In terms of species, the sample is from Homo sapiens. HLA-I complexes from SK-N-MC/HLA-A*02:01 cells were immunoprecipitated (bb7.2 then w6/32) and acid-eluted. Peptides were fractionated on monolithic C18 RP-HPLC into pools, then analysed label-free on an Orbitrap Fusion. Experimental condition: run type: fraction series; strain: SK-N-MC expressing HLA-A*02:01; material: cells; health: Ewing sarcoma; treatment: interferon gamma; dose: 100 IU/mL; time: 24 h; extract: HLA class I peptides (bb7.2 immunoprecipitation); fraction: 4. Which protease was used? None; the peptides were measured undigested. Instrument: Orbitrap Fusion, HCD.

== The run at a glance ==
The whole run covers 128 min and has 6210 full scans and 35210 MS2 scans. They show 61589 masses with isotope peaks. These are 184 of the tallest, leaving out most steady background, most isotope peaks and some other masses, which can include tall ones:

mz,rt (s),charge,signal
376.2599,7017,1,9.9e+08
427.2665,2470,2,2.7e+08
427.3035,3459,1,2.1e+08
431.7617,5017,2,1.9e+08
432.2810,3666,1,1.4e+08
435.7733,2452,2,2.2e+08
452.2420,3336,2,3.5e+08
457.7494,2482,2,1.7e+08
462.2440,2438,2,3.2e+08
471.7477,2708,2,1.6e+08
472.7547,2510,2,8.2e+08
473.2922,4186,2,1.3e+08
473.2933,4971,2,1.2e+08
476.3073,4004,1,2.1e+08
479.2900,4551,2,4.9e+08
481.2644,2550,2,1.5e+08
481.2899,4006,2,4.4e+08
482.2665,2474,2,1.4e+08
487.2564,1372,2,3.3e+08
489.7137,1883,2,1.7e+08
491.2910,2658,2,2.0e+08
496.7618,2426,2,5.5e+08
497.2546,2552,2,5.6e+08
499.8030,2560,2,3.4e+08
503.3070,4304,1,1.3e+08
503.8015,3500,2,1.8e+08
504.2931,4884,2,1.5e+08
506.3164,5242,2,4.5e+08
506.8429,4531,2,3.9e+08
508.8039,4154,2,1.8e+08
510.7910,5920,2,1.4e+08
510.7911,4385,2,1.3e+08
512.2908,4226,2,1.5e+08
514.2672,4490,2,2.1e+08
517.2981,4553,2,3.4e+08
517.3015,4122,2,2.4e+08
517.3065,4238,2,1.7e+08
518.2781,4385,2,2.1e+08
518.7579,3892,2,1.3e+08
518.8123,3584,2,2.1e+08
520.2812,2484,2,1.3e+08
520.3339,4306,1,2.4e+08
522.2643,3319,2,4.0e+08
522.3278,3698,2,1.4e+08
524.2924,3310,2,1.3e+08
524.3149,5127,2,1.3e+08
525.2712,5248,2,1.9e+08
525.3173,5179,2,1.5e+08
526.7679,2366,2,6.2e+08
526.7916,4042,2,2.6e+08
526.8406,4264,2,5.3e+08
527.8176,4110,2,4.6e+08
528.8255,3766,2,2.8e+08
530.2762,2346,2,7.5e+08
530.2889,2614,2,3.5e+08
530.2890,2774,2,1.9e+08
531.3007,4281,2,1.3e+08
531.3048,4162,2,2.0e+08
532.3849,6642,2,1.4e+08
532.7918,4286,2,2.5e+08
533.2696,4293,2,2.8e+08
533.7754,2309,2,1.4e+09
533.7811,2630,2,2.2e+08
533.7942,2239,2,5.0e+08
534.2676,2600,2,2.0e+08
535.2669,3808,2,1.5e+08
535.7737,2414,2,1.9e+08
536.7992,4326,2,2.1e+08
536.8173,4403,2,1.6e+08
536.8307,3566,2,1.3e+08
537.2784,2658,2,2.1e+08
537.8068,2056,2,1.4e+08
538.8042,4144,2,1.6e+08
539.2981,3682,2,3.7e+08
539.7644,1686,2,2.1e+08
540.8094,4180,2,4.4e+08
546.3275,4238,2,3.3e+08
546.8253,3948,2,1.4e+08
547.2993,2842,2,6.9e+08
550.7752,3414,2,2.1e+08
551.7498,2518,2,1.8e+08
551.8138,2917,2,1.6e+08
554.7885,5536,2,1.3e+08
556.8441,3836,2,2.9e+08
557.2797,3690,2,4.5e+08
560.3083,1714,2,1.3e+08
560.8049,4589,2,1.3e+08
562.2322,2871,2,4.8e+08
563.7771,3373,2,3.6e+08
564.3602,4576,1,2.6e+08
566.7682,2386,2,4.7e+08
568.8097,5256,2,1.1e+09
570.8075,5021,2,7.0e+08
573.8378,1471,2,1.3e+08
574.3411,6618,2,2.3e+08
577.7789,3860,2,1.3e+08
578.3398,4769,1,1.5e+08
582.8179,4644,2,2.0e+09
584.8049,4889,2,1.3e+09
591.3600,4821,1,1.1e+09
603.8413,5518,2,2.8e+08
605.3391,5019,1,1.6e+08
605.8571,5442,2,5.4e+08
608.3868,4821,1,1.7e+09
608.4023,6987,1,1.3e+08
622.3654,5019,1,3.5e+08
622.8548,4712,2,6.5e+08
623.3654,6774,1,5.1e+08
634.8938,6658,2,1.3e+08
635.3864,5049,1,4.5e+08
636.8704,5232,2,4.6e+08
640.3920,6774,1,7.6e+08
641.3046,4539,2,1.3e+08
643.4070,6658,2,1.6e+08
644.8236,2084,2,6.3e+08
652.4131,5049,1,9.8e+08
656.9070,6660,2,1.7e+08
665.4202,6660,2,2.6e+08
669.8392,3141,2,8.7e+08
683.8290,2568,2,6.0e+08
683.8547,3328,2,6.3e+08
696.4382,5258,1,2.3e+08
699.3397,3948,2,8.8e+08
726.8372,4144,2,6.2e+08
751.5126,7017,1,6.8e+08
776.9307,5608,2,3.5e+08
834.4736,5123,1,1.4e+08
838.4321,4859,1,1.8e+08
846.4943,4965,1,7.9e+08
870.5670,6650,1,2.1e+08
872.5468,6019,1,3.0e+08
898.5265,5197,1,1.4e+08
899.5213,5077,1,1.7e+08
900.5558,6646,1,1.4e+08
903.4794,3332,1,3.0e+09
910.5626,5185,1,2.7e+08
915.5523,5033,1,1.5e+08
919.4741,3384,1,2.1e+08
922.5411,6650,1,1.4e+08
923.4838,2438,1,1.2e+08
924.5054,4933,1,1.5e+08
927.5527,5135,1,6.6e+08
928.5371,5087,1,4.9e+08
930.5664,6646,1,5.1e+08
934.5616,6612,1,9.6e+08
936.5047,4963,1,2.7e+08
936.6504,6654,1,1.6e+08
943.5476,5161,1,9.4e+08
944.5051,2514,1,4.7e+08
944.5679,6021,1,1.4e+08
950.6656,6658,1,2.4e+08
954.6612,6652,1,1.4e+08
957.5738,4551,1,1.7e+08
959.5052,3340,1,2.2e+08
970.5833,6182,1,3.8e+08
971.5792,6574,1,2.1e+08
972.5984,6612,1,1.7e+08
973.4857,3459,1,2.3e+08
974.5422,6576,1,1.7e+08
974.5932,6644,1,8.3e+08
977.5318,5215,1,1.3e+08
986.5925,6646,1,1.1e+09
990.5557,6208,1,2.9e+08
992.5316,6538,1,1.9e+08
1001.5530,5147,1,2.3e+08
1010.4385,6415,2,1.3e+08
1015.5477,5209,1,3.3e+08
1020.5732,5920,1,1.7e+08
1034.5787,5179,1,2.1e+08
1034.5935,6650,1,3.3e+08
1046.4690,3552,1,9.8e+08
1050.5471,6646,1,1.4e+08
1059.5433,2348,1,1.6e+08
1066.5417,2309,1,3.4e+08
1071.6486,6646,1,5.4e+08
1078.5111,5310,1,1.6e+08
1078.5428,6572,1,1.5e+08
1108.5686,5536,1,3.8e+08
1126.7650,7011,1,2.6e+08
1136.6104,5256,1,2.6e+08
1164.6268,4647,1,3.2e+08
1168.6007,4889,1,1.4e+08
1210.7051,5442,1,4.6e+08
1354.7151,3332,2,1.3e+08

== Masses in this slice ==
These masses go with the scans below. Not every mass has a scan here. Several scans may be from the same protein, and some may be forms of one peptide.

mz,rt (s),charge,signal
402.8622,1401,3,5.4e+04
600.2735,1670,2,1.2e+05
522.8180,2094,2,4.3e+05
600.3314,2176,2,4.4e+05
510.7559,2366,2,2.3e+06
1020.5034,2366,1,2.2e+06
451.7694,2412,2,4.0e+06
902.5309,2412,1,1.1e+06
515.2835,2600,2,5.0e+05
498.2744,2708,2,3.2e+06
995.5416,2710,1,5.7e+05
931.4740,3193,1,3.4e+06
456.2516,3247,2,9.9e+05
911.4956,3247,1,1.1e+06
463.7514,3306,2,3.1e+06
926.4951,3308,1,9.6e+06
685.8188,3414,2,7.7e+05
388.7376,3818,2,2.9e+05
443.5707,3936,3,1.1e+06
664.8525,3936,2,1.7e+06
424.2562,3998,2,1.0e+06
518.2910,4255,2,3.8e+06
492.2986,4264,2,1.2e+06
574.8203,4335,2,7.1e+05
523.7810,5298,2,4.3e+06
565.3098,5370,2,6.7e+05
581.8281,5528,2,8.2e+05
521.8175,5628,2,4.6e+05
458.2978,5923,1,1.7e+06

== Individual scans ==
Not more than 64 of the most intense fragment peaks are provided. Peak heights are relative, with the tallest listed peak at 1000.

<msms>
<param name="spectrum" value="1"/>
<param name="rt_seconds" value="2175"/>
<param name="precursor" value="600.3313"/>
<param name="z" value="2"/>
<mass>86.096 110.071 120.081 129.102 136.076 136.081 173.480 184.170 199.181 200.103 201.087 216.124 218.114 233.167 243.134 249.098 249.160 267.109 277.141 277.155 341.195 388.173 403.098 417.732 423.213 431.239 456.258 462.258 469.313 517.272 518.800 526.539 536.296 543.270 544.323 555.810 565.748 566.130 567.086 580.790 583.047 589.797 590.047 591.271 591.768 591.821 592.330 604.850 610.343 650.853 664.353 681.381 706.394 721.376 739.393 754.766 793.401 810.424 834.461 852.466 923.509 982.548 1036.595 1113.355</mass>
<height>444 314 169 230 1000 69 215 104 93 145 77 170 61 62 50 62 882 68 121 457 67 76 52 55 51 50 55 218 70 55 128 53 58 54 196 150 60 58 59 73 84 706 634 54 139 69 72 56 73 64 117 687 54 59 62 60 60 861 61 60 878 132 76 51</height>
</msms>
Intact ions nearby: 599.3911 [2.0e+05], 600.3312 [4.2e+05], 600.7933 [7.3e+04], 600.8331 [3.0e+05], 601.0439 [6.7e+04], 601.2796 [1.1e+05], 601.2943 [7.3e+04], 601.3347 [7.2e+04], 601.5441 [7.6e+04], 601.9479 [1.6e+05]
Fragment ions: 218.11 y2, 544.32 y5, 681.38 y6, 341.20 y6²⁺, 810.42 y7, 923.51 y8, 462.26 y8²⁺, 1036.60 y9, 518.80 y9²⁺, 277.16 b2, 456.26 b7²⁺, 982.55 b8, 555.81 b9²⁺, 200.10 y2-H2O, 201.09 y2-NH3, 664.35 y6-NH3, 793.40 y7-NH3, 249.16 a2, 591.82 parent-NH3²⁺, 243.13 internal-IE, 249.10 internal-EH-H2O, 267.11 internal-EH, 423.21 internal-EHR, 536.30 internal-IEHR, 86.10 imm L/I, 110.07 imm H, 136.08 imm Y
Peptide: YLIEHRVAQA [99%]
From: MHC class II regulatory factor RFX1 (RFX1, P22670)

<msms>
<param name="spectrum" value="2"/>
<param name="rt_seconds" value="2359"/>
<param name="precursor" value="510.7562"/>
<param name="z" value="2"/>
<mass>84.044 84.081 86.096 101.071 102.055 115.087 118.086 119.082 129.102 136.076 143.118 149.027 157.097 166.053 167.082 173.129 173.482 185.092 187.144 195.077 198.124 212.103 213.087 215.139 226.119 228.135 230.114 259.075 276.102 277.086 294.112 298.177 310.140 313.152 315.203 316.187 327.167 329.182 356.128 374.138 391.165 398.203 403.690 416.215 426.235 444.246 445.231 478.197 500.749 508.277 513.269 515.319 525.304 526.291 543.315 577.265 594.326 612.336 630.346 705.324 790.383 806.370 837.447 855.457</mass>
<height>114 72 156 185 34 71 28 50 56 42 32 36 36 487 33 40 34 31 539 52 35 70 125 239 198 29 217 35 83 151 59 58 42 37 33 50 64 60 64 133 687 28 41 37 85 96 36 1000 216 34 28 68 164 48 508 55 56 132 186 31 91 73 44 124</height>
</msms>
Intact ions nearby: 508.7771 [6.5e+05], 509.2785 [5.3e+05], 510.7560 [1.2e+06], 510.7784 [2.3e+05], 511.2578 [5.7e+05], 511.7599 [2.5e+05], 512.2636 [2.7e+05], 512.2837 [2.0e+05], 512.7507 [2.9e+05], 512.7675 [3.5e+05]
Fragment ions: 166.05 y1, 294.11 y2, 391.17 y3, 478.20 y4, 577.27 y5, 705.32 y6, 806.37 y7, 215.14 b2, 316.19 b3, 444.25 b4, 543.32 b5, 630.35 b6, 855.46 b8, 102.06 y1-CH4SO, 230.11 y2-CH4SO, 276.10 y2-H2O, 277.09 y2-NH3, 327.17 y3-CH4SO, 374.14 y3-NH3, 513.27 y5-CH4SO, 298.18 b3-H2O, 426.24 b4-H2O, 525.30 b5-H2O, 526.29 b5-NH3, 612.34 b6-H2O, 837.45 b8-H2O, 187.14 a2, 515.32 a5, 157.10 internal-SP-CO, 167.08 internal-SP-H2O, 185.09 internal-SP, 198.12 internal-PQ-CO, 226.12 internal-PQ, 228.14 internal-QV, 313.15 internal-SPQ, 329.18 internal-TQV, 416.22 internal-TQVS, 84.04 imm Q-NH3, 86.10 imm L/I, 101.07 imm Q
Peptide: TLTQVSPQM(+15.99) [99%]
From: CREB-binding protein (CREBBP, Q92793)

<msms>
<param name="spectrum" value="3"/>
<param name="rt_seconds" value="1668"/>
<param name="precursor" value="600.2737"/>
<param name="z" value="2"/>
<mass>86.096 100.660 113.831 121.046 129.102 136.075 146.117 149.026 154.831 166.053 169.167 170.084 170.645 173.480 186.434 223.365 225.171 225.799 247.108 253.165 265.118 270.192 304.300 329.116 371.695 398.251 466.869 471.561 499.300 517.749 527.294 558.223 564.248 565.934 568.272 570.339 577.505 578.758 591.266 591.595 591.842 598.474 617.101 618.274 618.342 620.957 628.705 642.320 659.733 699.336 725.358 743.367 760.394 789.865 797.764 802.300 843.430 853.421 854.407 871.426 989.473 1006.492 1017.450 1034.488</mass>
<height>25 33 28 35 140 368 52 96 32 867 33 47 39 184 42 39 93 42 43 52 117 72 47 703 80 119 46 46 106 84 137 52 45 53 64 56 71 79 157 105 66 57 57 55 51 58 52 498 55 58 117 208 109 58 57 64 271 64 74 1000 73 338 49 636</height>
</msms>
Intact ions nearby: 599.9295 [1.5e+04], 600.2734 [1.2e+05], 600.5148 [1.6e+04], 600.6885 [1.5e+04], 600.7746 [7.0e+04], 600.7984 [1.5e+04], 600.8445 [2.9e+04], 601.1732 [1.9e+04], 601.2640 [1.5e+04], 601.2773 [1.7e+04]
Fragment ions: 166.05 y1, 329.12 y2, 558.22 y4, 270.19 b2, 398.25 b3, 527.29 b4, 642.32 b5, 743.37 b6, 871.43 b7, 1034.49 b8, 517.75 b8²⁺, 265.12 y2-CH4SO, 253.17 b2-NH3, 725.36 b6-H2O, 853.42 b7-H2O, 854.41 b7-NH3, 499.30 a4, 843.43 a7, 1006.49 a8, 568.27 parent-CH4SO²⁺, 591.27 parent-H2O²⁺, 86.10 imm L/I, 136.08 imm Y
Peptide: RLQEDTQYM(+15.99) [99%]
From: DNA-binding protein RFX2 (RFX2, P48378)

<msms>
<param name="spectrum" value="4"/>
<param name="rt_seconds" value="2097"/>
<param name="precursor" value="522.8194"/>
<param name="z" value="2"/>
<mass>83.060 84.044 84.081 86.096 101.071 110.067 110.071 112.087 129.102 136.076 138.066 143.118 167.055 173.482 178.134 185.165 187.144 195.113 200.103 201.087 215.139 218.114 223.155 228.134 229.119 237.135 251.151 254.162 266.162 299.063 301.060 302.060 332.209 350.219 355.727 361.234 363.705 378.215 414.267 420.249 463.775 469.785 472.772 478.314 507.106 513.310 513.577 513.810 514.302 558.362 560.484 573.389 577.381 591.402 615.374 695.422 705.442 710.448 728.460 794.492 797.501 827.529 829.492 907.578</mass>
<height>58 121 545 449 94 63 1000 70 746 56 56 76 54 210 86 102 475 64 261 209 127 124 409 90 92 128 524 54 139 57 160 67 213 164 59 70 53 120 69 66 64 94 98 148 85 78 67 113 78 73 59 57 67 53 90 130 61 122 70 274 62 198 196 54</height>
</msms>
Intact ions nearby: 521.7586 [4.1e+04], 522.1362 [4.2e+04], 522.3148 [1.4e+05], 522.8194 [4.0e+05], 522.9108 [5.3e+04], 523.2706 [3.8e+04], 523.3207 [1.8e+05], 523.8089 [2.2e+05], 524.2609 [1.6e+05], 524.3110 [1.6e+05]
Fragment ions: 218.11 y2, 558.36 y5, 695.42 y6, 794.49 y7, 907.58 y8, 251.15 b2, 350.22 b3, 615.37 b5, 728.46 b6, 827.53 b7, 414.27 b7²⁺, 200.10 y2-H2O, 201.09 y2-NH3, 332.21 b3-H2O, 710.45 b6-H2O, 355.73 b6-H2O²⁺, 469.79 b8-NH3²⁺, 223.16 a2, 513.81 parent-H2O²⁺, 514.30 parent-NH3²⁺, 228.13 internal-VQ, 237.14 internal-VH, 266.16 internal-HK, 478.31 internal-LVHK, 84.04 imm Q-NH3, 84.08 imm K-NH3, 86.10 imm L/I, 101.07 imm Q, 110.07 imm H
Peptide: HLVHKLVQA [99%]
From: Histone acetyltransferase p300 (EP300, Q09472) (or a close relative)

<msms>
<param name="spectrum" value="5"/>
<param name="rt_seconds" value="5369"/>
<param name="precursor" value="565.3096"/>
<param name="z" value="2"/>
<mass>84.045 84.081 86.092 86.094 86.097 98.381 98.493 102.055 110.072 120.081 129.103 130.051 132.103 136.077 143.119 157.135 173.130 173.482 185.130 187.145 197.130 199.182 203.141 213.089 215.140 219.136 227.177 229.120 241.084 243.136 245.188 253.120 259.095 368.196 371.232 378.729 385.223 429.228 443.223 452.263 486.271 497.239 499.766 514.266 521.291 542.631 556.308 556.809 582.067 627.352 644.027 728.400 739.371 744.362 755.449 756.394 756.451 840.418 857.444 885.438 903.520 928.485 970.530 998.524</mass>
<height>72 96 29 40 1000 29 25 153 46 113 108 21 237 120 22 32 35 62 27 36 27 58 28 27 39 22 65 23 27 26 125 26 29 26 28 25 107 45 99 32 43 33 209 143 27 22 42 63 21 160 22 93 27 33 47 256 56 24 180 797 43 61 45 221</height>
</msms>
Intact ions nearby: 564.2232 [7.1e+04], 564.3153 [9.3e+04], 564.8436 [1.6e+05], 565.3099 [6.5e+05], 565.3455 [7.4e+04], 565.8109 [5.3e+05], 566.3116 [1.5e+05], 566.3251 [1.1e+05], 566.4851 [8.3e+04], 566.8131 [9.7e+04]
Fragment ions: 132.10 y1, 245.19 y2, 385.22 b3, 514.27 b4, 627.35 b5, 756.39 b6, 885.44 b7, 443.22 b7²⁺, 998.52 b8, 499.77 b8²⁺, 227.18 y2-H2O, 368.20 b3-NH3, 497.24 b4-NH3, 739.37 b6-NH3, 486.27 a4, 728.40 a6, 857.44 a7, 970.53 a8, 556.31 parent-H2O²⁺, 215.14 internal-EL-CO, 229.12 internal-LD, 241.08 internal-EE-H2O, 243.14 internal-EL, 259.10 internal-EE, 84.05 imm E-H2O, 86.10 imm L/I, 102.06 imm E
Peptide: RLDELEELL [90%]
From: NADH dehydrogenase [ubiquinone] iron-sulfur protein 2, mitochondrial (NDUFS2, O75306)

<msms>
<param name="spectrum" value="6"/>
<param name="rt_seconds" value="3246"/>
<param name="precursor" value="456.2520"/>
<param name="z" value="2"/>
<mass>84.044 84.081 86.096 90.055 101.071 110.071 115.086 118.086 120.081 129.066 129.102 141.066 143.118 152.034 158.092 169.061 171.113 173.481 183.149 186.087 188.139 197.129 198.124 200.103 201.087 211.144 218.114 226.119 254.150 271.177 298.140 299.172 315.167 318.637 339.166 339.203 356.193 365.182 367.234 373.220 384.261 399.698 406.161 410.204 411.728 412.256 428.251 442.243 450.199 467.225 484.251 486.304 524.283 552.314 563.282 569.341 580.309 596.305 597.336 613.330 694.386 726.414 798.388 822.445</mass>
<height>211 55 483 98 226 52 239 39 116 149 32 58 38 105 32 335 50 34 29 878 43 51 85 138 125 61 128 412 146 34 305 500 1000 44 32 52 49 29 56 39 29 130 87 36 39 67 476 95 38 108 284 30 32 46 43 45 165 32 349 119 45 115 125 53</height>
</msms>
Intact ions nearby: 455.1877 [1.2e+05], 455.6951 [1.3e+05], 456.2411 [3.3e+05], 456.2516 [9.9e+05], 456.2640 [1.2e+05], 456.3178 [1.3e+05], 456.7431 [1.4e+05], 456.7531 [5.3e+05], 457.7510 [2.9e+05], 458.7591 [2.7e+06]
Fragment ions: 90.06 y1, 218.11 y2, 315.17 y3, 428.25 y4, 613.33 y6, 726.41 y7, 186.09 b2, 299.17 b3, 356.19 b4, 484.25 b5, 597.34 b6, 694.39 b7, 822.45 b8, 200.10 y2-H2O, 201.09 y2-NH3, 298.14 y3-NH3, 596.31 y6-NH3, 169.06 b2-NH3, 339.17 b4-NH3, 467.23 b5-NH3, 580.31 b6-NH3, 158.09 a2, 271.18 a3, 569.34 a6, 143.12 internal-IG-CO, 171.11 internal-IG, 183.15 internal-LP-CO, 198.12 internal-PQ-CO, 211.14 internal-LP, 226.12 internal-PQ, 339.20 internal-QLP, 412.26 internal-IGQL, 84.04 imm Q-NH3, 86.10 imm L/I, 101.07 imm Q
Peptide: GQIGQLPQA [99%]
From: Histone acetyltransferase p300 (EP300, Q09472)

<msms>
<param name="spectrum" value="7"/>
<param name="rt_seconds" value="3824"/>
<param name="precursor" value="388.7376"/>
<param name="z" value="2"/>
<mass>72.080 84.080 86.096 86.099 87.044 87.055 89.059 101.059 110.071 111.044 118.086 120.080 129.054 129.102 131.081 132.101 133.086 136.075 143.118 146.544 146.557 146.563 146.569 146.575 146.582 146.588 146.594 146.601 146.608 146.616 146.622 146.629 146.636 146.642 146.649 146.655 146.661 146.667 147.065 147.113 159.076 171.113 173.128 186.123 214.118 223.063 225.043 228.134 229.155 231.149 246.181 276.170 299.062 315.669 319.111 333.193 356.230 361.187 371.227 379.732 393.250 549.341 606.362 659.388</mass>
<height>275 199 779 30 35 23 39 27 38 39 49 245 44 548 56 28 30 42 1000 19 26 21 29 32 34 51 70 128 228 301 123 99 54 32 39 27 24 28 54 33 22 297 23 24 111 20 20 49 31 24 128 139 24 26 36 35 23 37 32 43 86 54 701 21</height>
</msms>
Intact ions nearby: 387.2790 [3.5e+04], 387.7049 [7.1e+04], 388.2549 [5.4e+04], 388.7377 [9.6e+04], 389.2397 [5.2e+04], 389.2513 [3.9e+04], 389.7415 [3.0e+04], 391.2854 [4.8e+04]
Fragment ions: 118.09 y1, 246.18 y2, 393.25 y3, 549.34 y5, 606.36 y6, 171.11 b2, 228.13 b3, 659.39 b7, 229.16 y2-NH3, 143.12 a2, 379.73 parent-H2O²⁺, 214.12 internal-GGV, 276.17 internal-FK, 361.19 internal-GGVF, 72.08 imm V, 84.08 imm K-NH3, 86.10 imm L/I, 120.08 imm F
Peptide: GLGGVFKV [99%]
From: 3'-5' RNA helicase YTHDC2 (YTHDC2, Q9H6S0)

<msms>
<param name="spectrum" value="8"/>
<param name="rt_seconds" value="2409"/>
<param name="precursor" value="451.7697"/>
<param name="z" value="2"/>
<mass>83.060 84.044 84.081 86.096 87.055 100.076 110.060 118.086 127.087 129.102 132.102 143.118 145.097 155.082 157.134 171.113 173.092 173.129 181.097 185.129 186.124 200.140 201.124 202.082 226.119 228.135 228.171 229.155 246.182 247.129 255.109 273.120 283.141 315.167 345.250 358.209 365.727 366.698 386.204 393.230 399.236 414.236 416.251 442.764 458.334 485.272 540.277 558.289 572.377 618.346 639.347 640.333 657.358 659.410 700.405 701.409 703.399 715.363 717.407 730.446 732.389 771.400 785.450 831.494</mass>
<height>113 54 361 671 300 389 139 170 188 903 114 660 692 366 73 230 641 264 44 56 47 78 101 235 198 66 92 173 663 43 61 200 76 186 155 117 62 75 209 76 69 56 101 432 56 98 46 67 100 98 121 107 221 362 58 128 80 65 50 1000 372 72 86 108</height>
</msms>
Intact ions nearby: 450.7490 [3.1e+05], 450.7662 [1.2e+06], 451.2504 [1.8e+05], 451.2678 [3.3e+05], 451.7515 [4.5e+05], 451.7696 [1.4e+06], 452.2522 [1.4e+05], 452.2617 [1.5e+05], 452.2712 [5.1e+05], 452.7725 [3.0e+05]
Fragment ions: 118.09 y1, 246.18 y2, 345.25 y3, 458.33 y4, 572.38 y5, 659.41 y6, 730.45 y7, 365.73 y7²⁺, 831.49 y8, 416.25 y8²⁺, 173.09 b2, 558.29 b6, 657.36 b7, 785.45 b8, 393.23 b8²⁺, 100.08 y1-H2O, 228.17 y2-H2O, 229.16 y2-NH3, 155.08 b2-H2O, 226.12 b3-H2O, 540.28 b6-H2O, 639.35 b7-H2O, 640.33 b7-NH3, 145.10 a2, 442.76 parent-H2O²⁺, 200.14 internal-NL-CO, 202.08 internal-SN, 228.14 internal-NL, 255.11 internal-ASN-H2O, 273.12 internal-ASN, 315.17 internal-SNL, 386.20 internal-ASNL, 414.24 internal-SNLV, 84.08 imm K-NH3, 86.10 imm L/I, 87.06 imm N
Peptide: ATASNLVKV [85%] / ATASINVKV [15%]
From: Gamma-adducin (ADD3, Q9UEY8)

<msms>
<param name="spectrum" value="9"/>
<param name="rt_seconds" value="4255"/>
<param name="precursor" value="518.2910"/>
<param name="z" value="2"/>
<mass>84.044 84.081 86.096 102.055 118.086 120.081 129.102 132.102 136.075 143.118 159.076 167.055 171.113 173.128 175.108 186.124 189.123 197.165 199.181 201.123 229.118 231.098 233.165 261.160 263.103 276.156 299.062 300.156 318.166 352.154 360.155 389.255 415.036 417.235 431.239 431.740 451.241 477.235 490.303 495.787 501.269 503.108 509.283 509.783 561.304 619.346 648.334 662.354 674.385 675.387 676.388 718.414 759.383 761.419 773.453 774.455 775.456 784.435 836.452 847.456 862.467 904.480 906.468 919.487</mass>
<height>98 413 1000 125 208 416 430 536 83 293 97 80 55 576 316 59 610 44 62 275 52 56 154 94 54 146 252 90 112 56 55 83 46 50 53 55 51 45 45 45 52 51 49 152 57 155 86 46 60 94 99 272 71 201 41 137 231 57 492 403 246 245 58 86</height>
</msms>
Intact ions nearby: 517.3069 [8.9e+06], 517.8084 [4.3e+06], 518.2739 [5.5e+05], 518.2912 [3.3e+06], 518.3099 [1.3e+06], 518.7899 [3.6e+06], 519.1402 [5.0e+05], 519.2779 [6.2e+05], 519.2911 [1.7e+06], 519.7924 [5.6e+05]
Fragment ions: 132.10 y1, 189.12 y2, 318.17 y3, 417.24 y4, 619.35 b5, 718.41 b6, 847.46 b7, 904.48 b8, 171.11 y2-H2O, 300.16 y3-H2O, 674.39 y6-H2O, 509.28 parent-H2O²⁺, 84.04 imm E-H2O, 84.08 imm K-NH3, 86.10 imm L/I, 102.06 imm E, 120.08 imm F
Peptide: TLEKFVEGL [95%]
From: CREB-binding protein (CREBBP, Q92793)
Likely co-fragmented peptide: SLGKDFLTGV (2+, m/z 518.79): 118.09 y1, 175.11 y2, 201.12 b2, 276.16 y3, 501.27 b5, 648.33 b6, 761.42 b7, 836.45 y8, 862.47 b8, 919.49 b9

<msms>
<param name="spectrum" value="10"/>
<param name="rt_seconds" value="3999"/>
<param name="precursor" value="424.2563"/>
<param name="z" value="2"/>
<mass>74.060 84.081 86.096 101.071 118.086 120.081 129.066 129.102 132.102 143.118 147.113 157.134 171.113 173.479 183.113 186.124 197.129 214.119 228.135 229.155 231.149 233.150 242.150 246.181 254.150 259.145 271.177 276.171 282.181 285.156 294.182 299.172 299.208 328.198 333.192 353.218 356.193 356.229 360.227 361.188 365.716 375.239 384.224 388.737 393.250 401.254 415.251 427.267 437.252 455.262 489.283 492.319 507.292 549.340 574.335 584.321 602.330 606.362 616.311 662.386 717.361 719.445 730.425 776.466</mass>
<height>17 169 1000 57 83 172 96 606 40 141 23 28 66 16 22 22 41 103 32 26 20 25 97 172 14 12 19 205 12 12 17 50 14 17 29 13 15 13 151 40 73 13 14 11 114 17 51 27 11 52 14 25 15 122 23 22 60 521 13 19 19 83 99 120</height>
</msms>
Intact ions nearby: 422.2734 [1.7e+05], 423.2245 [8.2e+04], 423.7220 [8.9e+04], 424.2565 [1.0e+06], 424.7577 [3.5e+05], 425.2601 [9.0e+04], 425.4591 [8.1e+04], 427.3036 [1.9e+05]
Relative to scan 7, this peptide measures about 71.04 Da heavier. Recurring here: that scan's y1, y2, y3, y5 and y6. Shifted by that mass: scan 7's b2 to 242.15 (b3 here), b3 to 299.17 (b4 here), b7 to 730.43 (b8 here).
Fragment ions: 118.09 y1, 246.18 y2, 393.25 y3, 492.32 y4, 549.34 y5, 606.36 y6, 719.45 y7, 360.23 y7²⁺, 776.47 y8, 388.74 y8²⁺, 129.07 b2, 242.15 b3, 299.17 b4, 356.19 b5, 455.26 b6, 602.33 b7, 730.43 b8, 365.72 b8²⁺, 229.16 y2-NH3, 375.24 y3-H2O, 437.25 b6-H2O, 584.32 b7-H2O, 101.07 a2, 271.18 a4, 328.20 a5, 427.27 a6, 574.34 a7, 415.25 parent-H2O²⁺, 143.12 internal-GL-CO, 171.11 internal-GL, 214.12 internal-GGV, 228.14 internal-GLG, 276.17 internal-FK, 285.16 internal-GLGG, 361.19 internal-GGVF, 84.08 imm K-NH3, 86.10 imm L/I, 120.08 imm F
Peptide: AGLGGVFKV [99%]
From: 3'-5' RNA helicase YTHDC2 (YTHDC2, Q9H6S0)

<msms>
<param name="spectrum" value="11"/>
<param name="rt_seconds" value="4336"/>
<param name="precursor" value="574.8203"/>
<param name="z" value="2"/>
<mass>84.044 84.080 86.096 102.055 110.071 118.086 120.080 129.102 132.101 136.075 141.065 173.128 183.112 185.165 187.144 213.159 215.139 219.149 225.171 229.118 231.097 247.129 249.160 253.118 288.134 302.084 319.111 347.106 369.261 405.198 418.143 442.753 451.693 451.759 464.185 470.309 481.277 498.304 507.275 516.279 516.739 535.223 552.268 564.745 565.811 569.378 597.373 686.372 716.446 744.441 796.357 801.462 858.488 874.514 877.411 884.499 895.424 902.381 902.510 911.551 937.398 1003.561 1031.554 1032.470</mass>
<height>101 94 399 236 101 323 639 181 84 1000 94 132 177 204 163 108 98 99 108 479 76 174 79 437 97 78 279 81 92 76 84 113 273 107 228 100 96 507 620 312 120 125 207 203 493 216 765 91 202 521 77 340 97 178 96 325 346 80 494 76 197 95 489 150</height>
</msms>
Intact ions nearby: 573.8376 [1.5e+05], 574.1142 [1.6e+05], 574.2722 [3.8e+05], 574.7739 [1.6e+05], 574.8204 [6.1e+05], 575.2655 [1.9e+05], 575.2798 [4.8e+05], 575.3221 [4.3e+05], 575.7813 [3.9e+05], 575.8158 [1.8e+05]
Fragment ions: 118.09 y1, 247.13 y2, 405.20 y4, 552.27 y5, 369.26 b3, 498.30 b4, 597.37 b5, 744.44 b6, 801.46 b7, 902.51 b8, 451.76 b8²⁺, 1031.55 b9, 516.28 b9²⁺, 229.12 y2-H2O, 481.28 b4-NH3, 884.50 b8-H2O, 442.75 b8-H2O²⁺, 507.28 b9-H2O²⁺, 470.31 a4, 569.38 a5, 716.45 a6, 874.51 a8, 1003.56 a9, 565.81 parent-H2O²⁺, 185.17 internal-IV-CO, 213.16 internal-IV, 231.10 internal-TE, 84.04 imm E-H2O, 86.10 imm L/I, 102.06 imm E, 120.08 imm F
Peptide: RIVEVFGTEV [99%]
From: Dephospho-CoA kinase domain-containing protein (DCAKD, Q8WVC6)

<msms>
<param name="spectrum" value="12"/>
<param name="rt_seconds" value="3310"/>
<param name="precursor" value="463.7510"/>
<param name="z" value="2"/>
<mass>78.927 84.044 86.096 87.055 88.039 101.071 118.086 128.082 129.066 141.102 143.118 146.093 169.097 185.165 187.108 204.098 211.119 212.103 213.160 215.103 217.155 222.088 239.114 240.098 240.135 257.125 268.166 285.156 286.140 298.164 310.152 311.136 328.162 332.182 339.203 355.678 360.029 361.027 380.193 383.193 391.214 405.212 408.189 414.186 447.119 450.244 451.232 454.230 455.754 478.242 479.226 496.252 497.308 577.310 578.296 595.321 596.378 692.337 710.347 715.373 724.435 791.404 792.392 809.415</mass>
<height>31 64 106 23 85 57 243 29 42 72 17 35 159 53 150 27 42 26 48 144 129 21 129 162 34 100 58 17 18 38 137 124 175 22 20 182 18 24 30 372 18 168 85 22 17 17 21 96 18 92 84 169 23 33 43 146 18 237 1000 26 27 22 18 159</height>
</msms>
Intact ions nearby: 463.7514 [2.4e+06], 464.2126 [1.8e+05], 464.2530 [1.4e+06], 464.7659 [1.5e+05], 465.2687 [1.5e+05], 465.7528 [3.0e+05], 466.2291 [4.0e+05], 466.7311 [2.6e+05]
Fragment ions: 118.09 y1, 217.16 y2, 332.18 y3, 257.13 b2, 328.16 b3, 496.25 b5, 595.32 b6, 710.35 b7, 809.42 b8, 239.11 b2-H2O, 240.10 b2-NH3, 310.15 b3-H2O, 311.14 b3-NH3, 408.19 b4-NH3, 478.24 b5-H2O, 479.23 b5-NH3, 577.31 b6-H2O, 578.30 b6-NH3, 692.34 b7-H2O, 791.40 b8-H2O, 792.39 b8-NH3, 101.07 a1, 141.10 internal-AP-CO, 169.10 internal-AP, 187.11 internal-VD-CO, 215.10 internal-VD, 240.14 internal-APA, 268.17 internal-PAV, 286.14 internal-AVD, 339.20 internal-APAV, 383.19 internal-PAVD, 84.04 imm Q-NH3, 88.04 imm D
Peptide: QQAPAVDVV [99%]
From: WD repeat-containing protein 36 (WDR36, Q8NI36)

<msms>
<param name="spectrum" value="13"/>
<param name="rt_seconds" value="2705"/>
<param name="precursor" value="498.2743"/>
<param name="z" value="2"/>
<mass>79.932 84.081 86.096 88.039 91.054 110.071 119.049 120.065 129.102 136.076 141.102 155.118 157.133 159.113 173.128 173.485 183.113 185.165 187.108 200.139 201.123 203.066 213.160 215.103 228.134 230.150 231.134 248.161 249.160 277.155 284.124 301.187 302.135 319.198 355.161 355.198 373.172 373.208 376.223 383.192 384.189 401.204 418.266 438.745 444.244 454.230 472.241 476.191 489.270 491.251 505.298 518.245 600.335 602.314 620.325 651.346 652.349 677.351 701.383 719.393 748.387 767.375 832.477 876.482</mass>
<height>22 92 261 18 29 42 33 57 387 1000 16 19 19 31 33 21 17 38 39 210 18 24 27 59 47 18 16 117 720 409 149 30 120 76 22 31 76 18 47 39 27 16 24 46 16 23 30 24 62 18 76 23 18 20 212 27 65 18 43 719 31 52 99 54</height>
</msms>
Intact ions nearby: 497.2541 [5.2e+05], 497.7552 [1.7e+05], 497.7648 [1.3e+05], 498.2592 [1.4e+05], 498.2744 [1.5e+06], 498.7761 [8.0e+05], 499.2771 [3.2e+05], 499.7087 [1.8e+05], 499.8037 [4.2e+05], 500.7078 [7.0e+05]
Fragment ions: 120.07 y1, 248.16 y2, 319.20 y3, 418.27 y4, 505.30 y5, 620.33 y6, 719.39 y7, 832.48 y8, 277.16 b2, 376.22 b3, 491.25 b4, 677.35 b6, 748.39 b7, 876.48 b8, 438.75 b8²⁺, 230.15 y2-H2O, 231.13 y2-NH3, 301.19 y3-H2O, 201.12 y4-NH3²⁺, 602.31 y6-H2O, 701.38 y7-H2O, 249.16 a2, 489.27 parent-H2O²⁺, 159.11 internal-SV-CO, 185.17 internal-LV-CO, 187.11 internal-SV, 200.14 internal-AK, 203.07 internal-DS, 213.16 internal-LV, 215.10 internal-VD, 284.12 internal-VDS-H2O, 302.14 internal-VDS, 373.17 internal-DSVA, 401.20 internal-VDSV, 84.08 imm K-NH3, 86.10 imm L/I, 88.04 imm D, 136.08 imm Y
Peptide: YLVDSVAKT [99%]
From: Dual specificity mitogen-activated protein kinase kinase 6 (MAP2K6, P52564) (or a close relative)

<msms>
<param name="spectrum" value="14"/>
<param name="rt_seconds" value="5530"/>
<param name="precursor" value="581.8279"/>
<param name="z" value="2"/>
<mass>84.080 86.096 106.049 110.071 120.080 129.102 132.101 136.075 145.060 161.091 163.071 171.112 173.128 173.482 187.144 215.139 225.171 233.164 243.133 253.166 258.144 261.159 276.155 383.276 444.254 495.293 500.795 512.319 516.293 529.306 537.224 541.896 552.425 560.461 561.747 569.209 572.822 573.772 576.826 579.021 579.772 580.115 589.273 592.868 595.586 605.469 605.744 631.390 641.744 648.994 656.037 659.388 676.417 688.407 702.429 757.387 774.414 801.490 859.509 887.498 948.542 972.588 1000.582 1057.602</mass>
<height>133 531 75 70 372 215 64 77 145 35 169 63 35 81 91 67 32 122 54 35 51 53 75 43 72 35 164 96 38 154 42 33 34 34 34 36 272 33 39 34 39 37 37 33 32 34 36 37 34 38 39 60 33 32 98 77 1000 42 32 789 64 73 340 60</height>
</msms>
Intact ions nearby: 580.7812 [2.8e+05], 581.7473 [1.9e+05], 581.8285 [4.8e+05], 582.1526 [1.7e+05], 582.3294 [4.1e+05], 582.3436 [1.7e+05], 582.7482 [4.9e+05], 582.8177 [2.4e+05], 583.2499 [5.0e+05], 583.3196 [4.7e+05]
Fragment ions: 106.05 y1, 163.07 y2, 276.16 y3, 383.28 b3, 512.32 b4, 659.39 b5, 774.41 b6, 887.50 b7, 444.25 b7²⁺, 1000.58 b8, 500.80 b8²⁺, 1057.60 b9, 529.31 b9²⁺, 145.06 y2-H2O, 258.14 y3-H2O, 253.17 b2-NH3, 495.29 b4-NH3, 757.39 b6-NH3, 631.39 a5, 859.51 a7, 972.59 a8, 572.82 parent-H2O²⁺, 171.11 internal-LG, 215.14 internal-IE-CO, 243.13 internal-IE, 86.10 imm L/I, 120.08 imm F
Peptide: RLIEFDILGS [95%]
From: NADPH-dependent diflavin oxidoreductase 1 (NDOR1, Q9UHB4)

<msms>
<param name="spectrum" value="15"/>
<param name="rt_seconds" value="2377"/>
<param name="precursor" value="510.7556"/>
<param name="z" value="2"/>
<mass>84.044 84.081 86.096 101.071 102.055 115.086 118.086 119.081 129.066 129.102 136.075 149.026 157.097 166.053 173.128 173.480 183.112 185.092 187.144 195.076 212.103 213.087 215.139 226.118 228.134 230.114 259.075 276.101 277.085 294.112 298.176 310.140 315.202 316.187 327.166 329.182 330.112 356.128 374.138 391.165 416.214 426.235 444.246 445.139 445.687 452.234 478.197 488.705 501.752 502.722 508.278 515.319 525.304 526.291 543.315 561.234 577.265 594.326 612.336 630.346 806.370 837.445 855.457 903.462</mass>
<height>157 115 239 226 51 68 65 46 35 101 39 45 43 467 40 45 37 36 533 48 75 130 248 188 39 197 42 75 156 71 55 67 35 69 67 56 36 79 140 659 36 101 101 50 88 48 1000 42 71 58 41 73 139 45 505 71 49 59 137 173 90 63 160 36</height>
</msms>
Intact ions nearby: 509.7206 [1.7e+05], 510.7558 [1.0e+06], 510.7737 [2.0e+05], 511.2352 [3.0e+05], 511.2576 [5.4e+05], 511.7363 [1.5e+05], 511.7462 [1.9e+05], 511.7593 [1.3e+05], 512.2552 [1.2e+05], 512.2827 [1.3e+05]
Same precursor as scan 2 and at about the same time. Recurring here: that scan's b6, b8, y1, y2, y3, y4, y5 and y7.
Fragment ions: 166.05 y1, 294.11 y2, 391.17 y3, 478.20 y4, 577.27 y5, 806.37 y7, 215.14 b2, 316.19 b3, 444.25 b4, 543.32 b5, 630.35 b6, 855.46 b8, 102.06 y1-CH4SO, 230.11 y2-CH4SO, 276.10 y2-H2O, 277.09 y2-NH3, 327.17 y3-CH4SO, 374.14 y3-NH3, 298.18 b3-H2O, 426.24 b4-H2O, 525.30 b5-H2O, 526.29 b5-NH3, 612.34 b6-H2O, 837.45 b8-H2O, 187.14 a2, 515.32 a5, 501.75 parent-H2O²⁺, 157.10 internal-SP-CO, 185.09 internal-SP, 226.12 internal-PQ, 228.13 internal-QV, 329.18 internal-TQV, 416.21 internal-TQVS, 84.04 imm Q-NH3, 86.10 imm L/I, 101.07 imm Q
Peptide: TLTQVSPQM(+15.99) [99%]
From: CREB-binding protein (CREBBP, Q92793)

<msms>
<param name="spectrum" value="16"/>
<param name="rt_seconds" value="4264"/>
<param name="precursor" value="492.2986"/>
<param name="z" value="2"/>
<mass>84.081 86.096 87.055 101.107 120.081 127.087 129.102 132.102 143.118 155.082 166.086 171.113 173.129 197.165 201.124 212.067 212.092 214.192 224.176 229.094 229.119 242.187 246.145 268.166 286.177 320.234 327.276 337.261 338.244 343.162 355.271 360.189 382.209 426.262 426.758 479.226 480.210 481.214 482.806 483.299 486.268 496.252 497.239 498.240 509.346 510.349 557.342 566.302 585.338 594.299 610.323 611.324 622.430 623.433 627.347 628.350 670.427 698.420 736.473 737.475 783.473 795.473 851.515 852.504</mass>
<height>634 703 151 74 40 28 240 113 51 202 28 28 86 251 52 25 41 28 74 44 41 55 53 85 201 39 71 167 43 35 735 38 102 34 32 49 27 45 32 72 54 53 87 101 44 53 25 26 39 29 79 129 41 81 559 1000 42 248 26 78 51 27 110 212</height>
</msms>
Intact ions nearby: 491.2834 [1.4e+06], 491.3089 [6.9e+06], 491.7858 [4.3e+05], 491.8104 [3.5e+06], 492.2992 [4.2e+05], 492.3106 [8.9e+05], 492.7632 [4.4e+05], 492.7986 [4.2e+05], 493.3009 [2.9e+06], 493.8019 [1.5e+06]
Fragment ions: 132.10 y1, 286.18 y3, 783.47 y7, 201.12 b2, 486.27 b4, 585.34 b5, 698.42 b6, 795.47 b7, 171.11 y2-H2O, 268.17 y3-H2O, 173.13 a2, 557.34 a5, 670.43 a6, 483.30 parent-H2O²⁺, 86.10 imm L/I
Peptide: SLERVLPGL [99%]
From: Proteasome subunit beta type-10 (PSMB10, P40306)

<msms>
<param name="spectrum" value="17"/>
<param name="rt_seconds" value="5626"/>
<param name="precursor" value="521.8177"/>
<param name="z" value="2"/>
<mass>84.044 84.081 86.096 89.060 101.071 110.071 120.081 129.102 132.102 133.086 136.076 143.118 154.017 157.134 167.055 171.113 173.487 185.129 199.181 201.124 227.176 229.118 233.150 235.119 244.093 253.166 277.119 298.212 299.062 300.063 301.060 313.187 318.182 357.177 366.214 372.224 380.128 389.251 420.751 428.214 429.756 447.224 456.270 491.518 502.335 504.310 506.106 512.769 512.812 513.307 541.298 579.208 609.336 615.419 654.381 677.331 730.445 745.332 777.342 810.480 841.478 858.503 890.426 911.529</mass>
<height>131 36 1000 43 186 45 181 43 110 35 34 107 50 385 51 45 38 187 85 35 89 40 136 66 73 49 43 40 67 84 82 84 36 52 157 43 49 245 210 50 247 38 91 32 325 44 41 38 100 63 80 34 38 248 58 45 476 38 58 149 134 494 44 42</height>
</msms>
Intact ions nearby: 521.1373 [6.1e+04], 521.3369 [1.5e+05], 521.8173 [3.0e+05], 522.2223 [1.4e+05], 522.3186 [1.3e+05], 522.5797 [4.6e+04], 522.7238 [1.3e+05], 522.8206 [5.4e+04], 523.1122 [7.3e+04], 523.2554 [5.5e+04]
Fragment ions: 132.10 y1, 233.15 y2, 389.25 y3, 502.34 y4, 615.42 y5, 730.45 y6, 858.50 y7, 429.76 y7²⁺, 185.13 b2, 313.19 b3, 428.21 b4, 541.30 b5, 654.38 b6, 810.48 b7, 911.53 b8, 456.27 b8²⁺, 372.22 y3-NH3, 841.48 y7-NH3, 420.75 y7-H2O²⁺, 157.13 a2, 512.81 parent-H2O²⁺, 513.31 parent-NH3²⁺, 199.18 internal-LL-CO, 201.12 internal-DL-CO, 227.18 internal-LL, 229.12 internal-DL, 244.09 internal-QD, 357.18 internal-LQD, 84.04 imm Q-NH3, 86.10 imm L/I, 101.07 imm Q
Peptide: ALQDLLRTL [99%]
From: CREB-binding protein (CREBBP, Q92793)

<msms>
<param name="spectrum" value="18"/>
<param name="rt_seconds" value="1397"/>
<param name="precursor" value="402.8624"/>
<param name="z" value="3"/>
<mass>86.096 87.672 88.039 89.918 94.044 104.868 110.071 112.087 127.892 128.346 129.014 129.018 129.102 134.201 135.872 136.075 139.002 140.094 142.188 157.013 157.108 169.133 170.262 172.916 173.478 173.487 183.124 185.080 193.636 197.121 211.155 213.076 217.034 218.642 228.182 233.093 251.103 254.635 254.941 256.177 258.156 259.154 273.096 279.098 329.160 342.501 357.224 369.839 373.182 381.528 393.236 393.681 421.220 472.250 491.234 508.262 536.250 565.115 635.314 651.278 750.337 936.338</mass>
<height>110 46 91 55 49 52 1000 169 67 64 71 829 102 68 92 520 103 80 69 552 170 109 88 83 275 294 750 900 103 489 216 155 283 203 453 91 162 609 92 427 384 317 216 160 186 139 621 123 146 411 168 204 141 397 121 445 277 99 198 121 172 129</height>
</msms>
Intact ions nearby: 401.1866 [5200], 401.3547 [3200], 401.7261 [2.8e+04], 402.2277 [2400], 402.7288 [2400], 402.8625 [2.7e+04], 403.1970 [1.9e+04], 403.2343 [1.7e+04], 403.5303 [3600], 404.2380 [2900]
Fragment ions: 421.22 y3, 536.25 y4, 256.18 b2, 393.24 b3, 197.12 b3²⁺, 508.26 b4, 254.64 b4²⁺, 393.68 b6²⁺, 357.22 y3-CH4SO, 472.25 y4-CH4SO, 635.31 y5-CH4SO, 750.34 y6-CH4SO, 491.23 b4-NH3, 228.18 a2, 381.53 parent-CH4SO³⁺, 88.04 imm D, 110.07 imm H, 112.09 imm R-NH3, 136.08 imm Y
Peptide: RVHDYDM(+15.99)RV [99%]
From: YTH domain-containing protein 1 (YTHDC1, Q96MU7)

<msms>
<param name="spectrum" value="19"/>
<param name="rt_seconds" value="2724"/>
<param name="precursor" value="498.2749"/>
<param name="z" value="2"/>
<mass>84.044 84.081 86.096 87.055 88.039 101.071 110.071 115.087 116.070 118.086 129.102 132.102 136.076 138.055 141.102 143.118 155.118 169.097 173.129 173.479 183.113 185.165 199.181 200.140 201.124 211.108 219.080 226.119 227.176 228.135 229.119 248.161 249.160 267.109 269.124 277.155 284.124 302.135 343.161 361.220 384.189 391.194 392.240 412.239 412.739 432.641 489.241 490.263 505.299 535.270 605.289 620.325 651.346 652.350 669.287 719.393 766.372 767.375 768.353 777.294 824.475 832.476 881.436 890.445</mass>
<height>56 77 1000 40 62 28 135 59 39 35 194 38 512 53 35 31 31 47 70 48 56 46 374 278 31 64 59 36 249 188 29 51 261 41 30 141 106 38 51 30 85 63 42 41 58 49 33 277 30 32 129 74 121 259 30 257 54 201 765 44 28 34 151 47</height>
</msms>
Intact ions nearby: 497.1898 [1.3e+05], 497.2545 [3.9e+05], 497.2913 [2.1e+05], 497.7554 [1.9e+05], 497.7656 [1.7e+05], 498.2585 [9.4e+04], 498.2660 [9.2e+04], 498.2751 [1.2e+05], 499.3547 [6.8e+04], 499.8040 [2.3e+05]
The same precursor as scan 13 and at about the same time. The peaks in common include that scan's b2, y2, y5, y6, y7 and y8.
Fragment ions: 248.16 y2, 505.30 y5, 620.33 y6, 719.39 y7, 832.48 y8, 277.16 b2, 201.12 y4-NH3²⁺, 249.16 a2, 284.12 internal-VDS-H2O, 302.14 internal-VDS, 84.08 imm K-NH3, 86.10 imm L/I, 88.04 imm D, 136.08 imm Y
Peptide: YLVDSVAKT [99%]
From: Dual specificity mitogen-activated protein kinase kinase 6 (MAP2K6, P52564) (or a close relative)
Likely co-fragmented peptide: NLDPAVHEV (2+, m/z 497.25): 118.09 y1, 228.14 b2, 343.16 b3, 384.19 y3, 651.35 y6, 766.37 y7

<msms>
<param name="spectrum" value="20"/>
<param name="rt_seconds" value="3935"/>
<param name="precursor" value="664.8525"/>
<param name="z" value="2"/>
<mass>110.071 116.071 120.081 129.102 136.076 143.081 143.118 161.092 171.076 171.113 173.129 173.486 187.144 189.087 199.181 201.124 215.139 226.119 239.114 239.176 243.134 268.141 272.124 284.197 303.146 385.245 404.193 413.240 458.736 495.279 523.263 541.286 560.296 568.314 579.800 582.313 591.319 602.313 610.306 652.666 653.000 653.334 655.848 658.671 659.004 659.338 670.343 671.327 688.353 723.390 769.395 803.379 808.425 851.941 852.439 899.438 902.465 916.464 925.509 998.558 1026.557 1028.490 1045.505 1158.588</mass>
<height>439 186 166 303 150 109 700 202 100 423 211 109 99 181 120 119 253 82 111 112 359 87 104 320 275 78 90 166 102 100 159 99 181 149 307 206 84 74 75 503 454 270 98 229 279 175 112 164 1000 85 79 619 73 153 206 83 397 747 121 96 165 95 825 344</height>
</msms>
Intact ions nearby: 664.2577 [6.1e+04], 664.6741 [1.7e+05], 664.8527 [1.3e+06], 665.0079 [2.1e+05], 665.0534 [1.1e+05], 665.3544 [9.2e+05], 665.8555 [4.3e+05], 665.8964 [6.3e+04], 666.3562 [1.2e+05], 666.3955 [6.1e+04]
Fragment ions: 303.15 y2, 404.19 y3, 560.30 y4, 688.35 y5, 803.38 y6, 916.46 y7, 458.74 y7²⁺, 1045.51 y8, 1158.59 y9, 579.80 y9²⁺, 171.11 b2, 284.20 b3, 413.24 b4, 925.51 b8, 1026.56 b9, 582.31 b10²⁺, 670.34 y5-H2O, 671.33 y5-NH3, 899.44 y7-NH3, 1028.49 y8-NH3, 143.12 a2, 385.25 a4, 998.56 a9, 655.85 parent-H2O²⁺, 215.14 internal-LE-CO, 239.11 internal-TH, 243.13 internal-LE, 110.07 imm H, 120.08 imm F
Peptide: GLLELDQRTHF [99%]
From: RAC-beta serine/threonine-protein kinase (AKT2, P31751)

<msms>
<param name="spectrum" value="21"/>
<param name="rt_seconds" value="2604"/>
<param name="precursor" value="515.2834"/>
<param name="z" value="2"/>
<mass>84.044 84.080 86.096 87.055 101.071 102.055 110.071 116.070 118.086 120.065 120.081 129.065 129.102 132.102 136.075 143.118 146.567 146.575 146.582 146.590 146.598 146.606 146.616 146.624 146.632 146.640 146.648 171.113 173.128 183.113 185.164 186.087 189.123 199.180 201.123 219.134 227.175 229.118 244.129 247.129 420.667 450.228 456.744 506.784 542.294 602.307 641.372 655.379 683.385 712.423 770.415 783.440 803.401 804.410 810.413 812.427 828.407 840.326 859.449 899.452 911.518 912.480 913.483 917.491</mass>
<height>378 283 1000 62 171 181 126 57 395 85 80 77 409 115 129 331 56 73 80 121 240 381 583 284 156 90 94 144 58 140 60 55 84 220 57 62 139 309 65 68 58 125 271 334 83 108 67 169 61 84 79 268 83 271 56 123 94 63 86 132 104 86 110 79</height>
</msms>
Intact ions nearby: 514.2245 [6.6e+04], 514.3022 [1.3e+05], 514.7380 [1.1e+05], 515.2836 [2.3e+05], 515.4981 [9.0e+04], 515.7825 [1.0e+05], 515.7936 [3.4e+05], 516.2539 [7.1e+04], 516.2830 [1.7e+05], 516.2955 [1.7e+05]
Fragment ions: 118.09 y1, 247.13 y2, 542.29 b5, 655.38 b6, 783.44 b7, 912.48 b8, 456.74 b8²⁺, 229.12 y2-H2O, 101.07 a1, 84.04 imm E-H2O, 84.08 imm K-NH3, 86.10 imm L/I, 102.06 imm E
Peptide: QVDAKLQEV [45%] / something unlisted [55%]
From: Breast cancer metastasis-suppressor 1-like protein (BRMS1L, Q5PSV4), if the peptide is right

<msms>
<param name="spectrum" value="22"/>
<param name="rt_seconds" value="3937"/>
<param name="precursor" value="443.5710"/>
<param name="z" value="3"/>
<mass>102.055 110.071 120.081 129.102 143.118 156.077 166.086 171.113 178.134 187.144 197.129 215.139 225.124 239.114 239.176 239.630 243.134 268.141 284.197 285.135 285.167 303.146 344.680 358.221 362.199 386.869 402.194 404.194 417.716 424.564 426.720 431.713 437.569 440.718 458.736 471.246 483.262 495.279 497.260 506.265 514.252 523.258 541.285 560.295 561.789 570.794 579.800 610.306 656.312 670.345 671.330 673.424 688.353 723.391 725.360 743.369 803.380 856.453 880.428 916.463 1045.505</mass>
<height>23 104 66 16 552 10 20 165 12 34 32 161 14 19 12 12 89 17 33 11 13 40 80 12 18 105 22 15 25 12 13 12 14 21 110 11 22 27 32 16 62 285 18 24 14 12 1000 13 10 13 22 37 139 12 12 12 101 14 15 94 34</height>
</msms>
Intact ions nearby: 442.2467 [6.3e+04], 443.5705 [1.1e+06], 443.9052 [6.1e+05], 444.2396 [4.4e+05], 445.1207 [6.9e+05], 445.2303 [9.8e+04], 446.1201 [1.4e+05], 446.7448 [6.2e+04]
Same neutral mass as scan 20, in a different charge state and at about the same time. The peaks in common include that scan's y3, y4, y5, y6, y7, y7²⁺, y8 and y9²⁺.
Fragment ions: 166.09 y1, 303.15 y2, 404.19 y3, 560.30 y4, 688.35 y5, 344.68 y5²⁺, 803.38 y6, 402.19 y6²⁺, 916.46 y7, 458.74 y7²⁺, 1045.51 y8, 523.26 y8²⁺, 579.80 y9²⁺, 386.87 y9³⁺, 424.56 y10³⁺, 171.11 b2, 284.20 b3, 285.14 y2-H2O, 670.35 y5-H2O, 671.33 y5-NH3, 514.25 y8-H2O²⁺, 570.79 y9-H2O²⁺, 143.12 a2, 437.57 parent-H2O³⁺, 215.14 internal-LE-CO, 225.12 internal-LE-H2O, 239.11 internal-TH, 243.13 internal-LE, 285.17 internal-QR, 471.25 internal-LELD, 102.06 imm E, 110.07 imm H, 120.08 imm F
Peptide: GLLELDQRTHF [99%]
From: RAC-beta serine/threonine-protein kinase (AKT2, P31751)

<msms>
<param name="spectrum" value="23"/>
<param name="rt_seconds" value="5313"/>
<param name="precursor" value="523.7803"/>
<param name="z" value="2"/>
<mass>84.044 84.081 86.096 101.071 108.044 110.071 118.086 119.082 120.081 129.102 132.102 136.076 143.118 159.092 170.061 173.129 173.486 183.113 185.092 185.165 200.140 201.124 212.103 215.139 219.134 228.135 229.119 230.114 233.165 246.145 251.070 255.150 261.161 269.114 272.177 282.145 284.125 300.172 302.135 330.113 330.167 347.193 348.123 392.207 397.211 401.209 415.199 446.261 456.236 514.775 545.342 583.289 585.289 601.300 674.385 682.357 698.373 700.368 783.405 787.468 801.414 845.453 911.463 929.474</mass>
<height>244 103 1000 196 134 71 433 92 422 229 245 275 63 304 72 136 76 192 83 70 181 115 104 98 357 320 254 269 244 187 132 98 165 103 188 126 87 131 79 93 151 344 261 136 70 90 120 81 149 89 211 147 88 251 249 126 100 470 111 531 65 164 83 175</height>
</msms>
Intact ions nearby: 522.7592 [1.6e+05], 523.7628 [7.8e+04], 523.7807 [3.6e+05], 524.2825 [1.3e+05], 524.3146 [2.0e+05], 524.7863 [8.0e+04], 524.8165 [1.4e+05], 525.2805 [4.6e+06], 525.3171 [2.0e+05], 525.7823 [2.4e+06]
Fragment ions: 118.09 y1, 246.15 y2, 347.19 y3, 446.26 y4, 300.17 b2, 415.20 b3, 601.30 b5, 700.37 b6, 801.41 b7, 929.47 b8, 228.14 y2-H2O, 229.12 y2-NH3, 330.17 y3-NH3, 583.29 b5-H2O, 682.36 b6-H2O, 783.41 b7-H2O, 911.46 b8-H2O, 272.18 a2, 514.78 parent-H2O²⁺, 284.13 internal-DSV-H2O, 302.14 internal-DSV, 84.04 imm Q-NH3, 86.10 imm L/I, 101.07 imm Q, 159.09 imm W
Peptide: WLDSVVTQV [99%]
From: DNA-binding protein RFX2 (RFX2, P48378)

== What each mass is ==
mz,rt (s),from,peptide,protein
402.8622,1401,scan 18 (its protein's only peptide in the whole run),RVHDYDM(+15.99)RV,YTHDC1 (rests on one peptide)
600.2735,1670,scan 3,RLQEDTQYM(+15.99),RFX2
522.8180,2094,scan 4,HLVHKLVQA,EP300 (or a close relative)
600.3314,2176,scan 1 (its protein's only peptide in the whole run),YLIEHRVAQA,RFX1 (rests on one peptide)
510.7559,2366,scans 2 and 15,TLTQVSPQM(+15.99),CREBBP
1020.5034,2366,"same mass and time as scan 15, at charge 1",TLTQVSPQM(+15.99),CREBBP
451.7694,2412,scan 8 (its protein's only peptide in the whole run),ATASNLVKV,ADD3 (rests on one peptide)
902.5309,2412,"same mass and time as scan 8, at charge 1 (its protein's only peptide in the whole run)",ATASNLVKV,ADD3 (rests on one peptide)
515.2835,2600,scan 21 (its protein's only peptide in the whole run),QVDAKLQEV (only a guess),"BRMS1L, if the peptide is right (rests on one peptide)"
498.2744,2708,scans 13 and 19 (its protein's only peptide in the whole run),YLVDSVAKT,MAP2K6 (or a close relative) (rests on one peptide)
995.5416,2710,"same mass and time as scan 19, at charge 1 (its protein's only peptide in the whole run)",YLVDSVAKT,MAP2K6 (or a close relative) (rests on one peptide)
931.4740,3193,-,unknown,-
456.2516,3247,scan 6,GQIGQLPQA,EP300
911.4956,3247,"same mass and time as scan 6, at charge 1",GQIGQLPQA,EP300
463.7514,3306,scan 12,QQAPAVDVV,WDR36
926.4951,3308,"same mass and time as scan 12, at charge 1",QQAPAVDVV,WDR36
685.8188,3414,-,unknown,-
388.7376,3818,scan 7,GLGGVFKV,YTHDC2
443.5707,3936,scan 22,GLLELDQRTHF,AKT2
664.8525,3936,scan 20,GLLELDQRTHF,AKT2
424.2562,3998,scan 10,AGLGGVFKV,YTHDC2
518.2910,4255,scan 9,TLEKFVEGL,CREBBP
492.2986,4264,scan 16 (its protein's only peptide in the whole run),SLERVLPGL,PSMB10 (rests on one peptide)
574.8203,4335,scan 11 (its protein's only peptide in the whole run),RIVEVFGTEV,DCAKD (rests on one peptide)
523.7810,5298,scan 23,WLDSVVTQV,RFX2
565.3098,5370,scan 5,RLDELEELL,NDUFS2
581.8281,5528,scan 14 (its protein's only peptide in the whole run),RLIEFDILGS,NDOR1 (rests on one peptide)
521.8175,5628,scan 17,ALQDLLRTL,CREBBP
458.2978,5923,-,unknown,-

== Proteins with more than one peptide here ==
- Scans 2, 9, 15 and 17: 3 peptides of CREB-binding protein (CREBBP, Q92793). These scans cover residues 242-250, 2066-2074 and 2434-2442 of its 2442 residues.
- Scans 3 and 23: 2 peptides of DNA-binding protein RFX2 (RFX2, P48378). These scans cover residues 280-288 and 587-595 of its 723 residues.
- Scans 4 and 6: 2 peptides of Histone acetyltransferase p300 (EP300, Q09472). These scans cover residues 582-590 and 2240-2248 of its 2414 residues. 1 of the peptides could also come from a close relative.
- Scans 7 and 10: 2 peptides of 3'-5' RNA helicase YTHDC2 (YTHDC2, Q9H6S0). These scans cover residues 1363-1371 of its 1430 residues.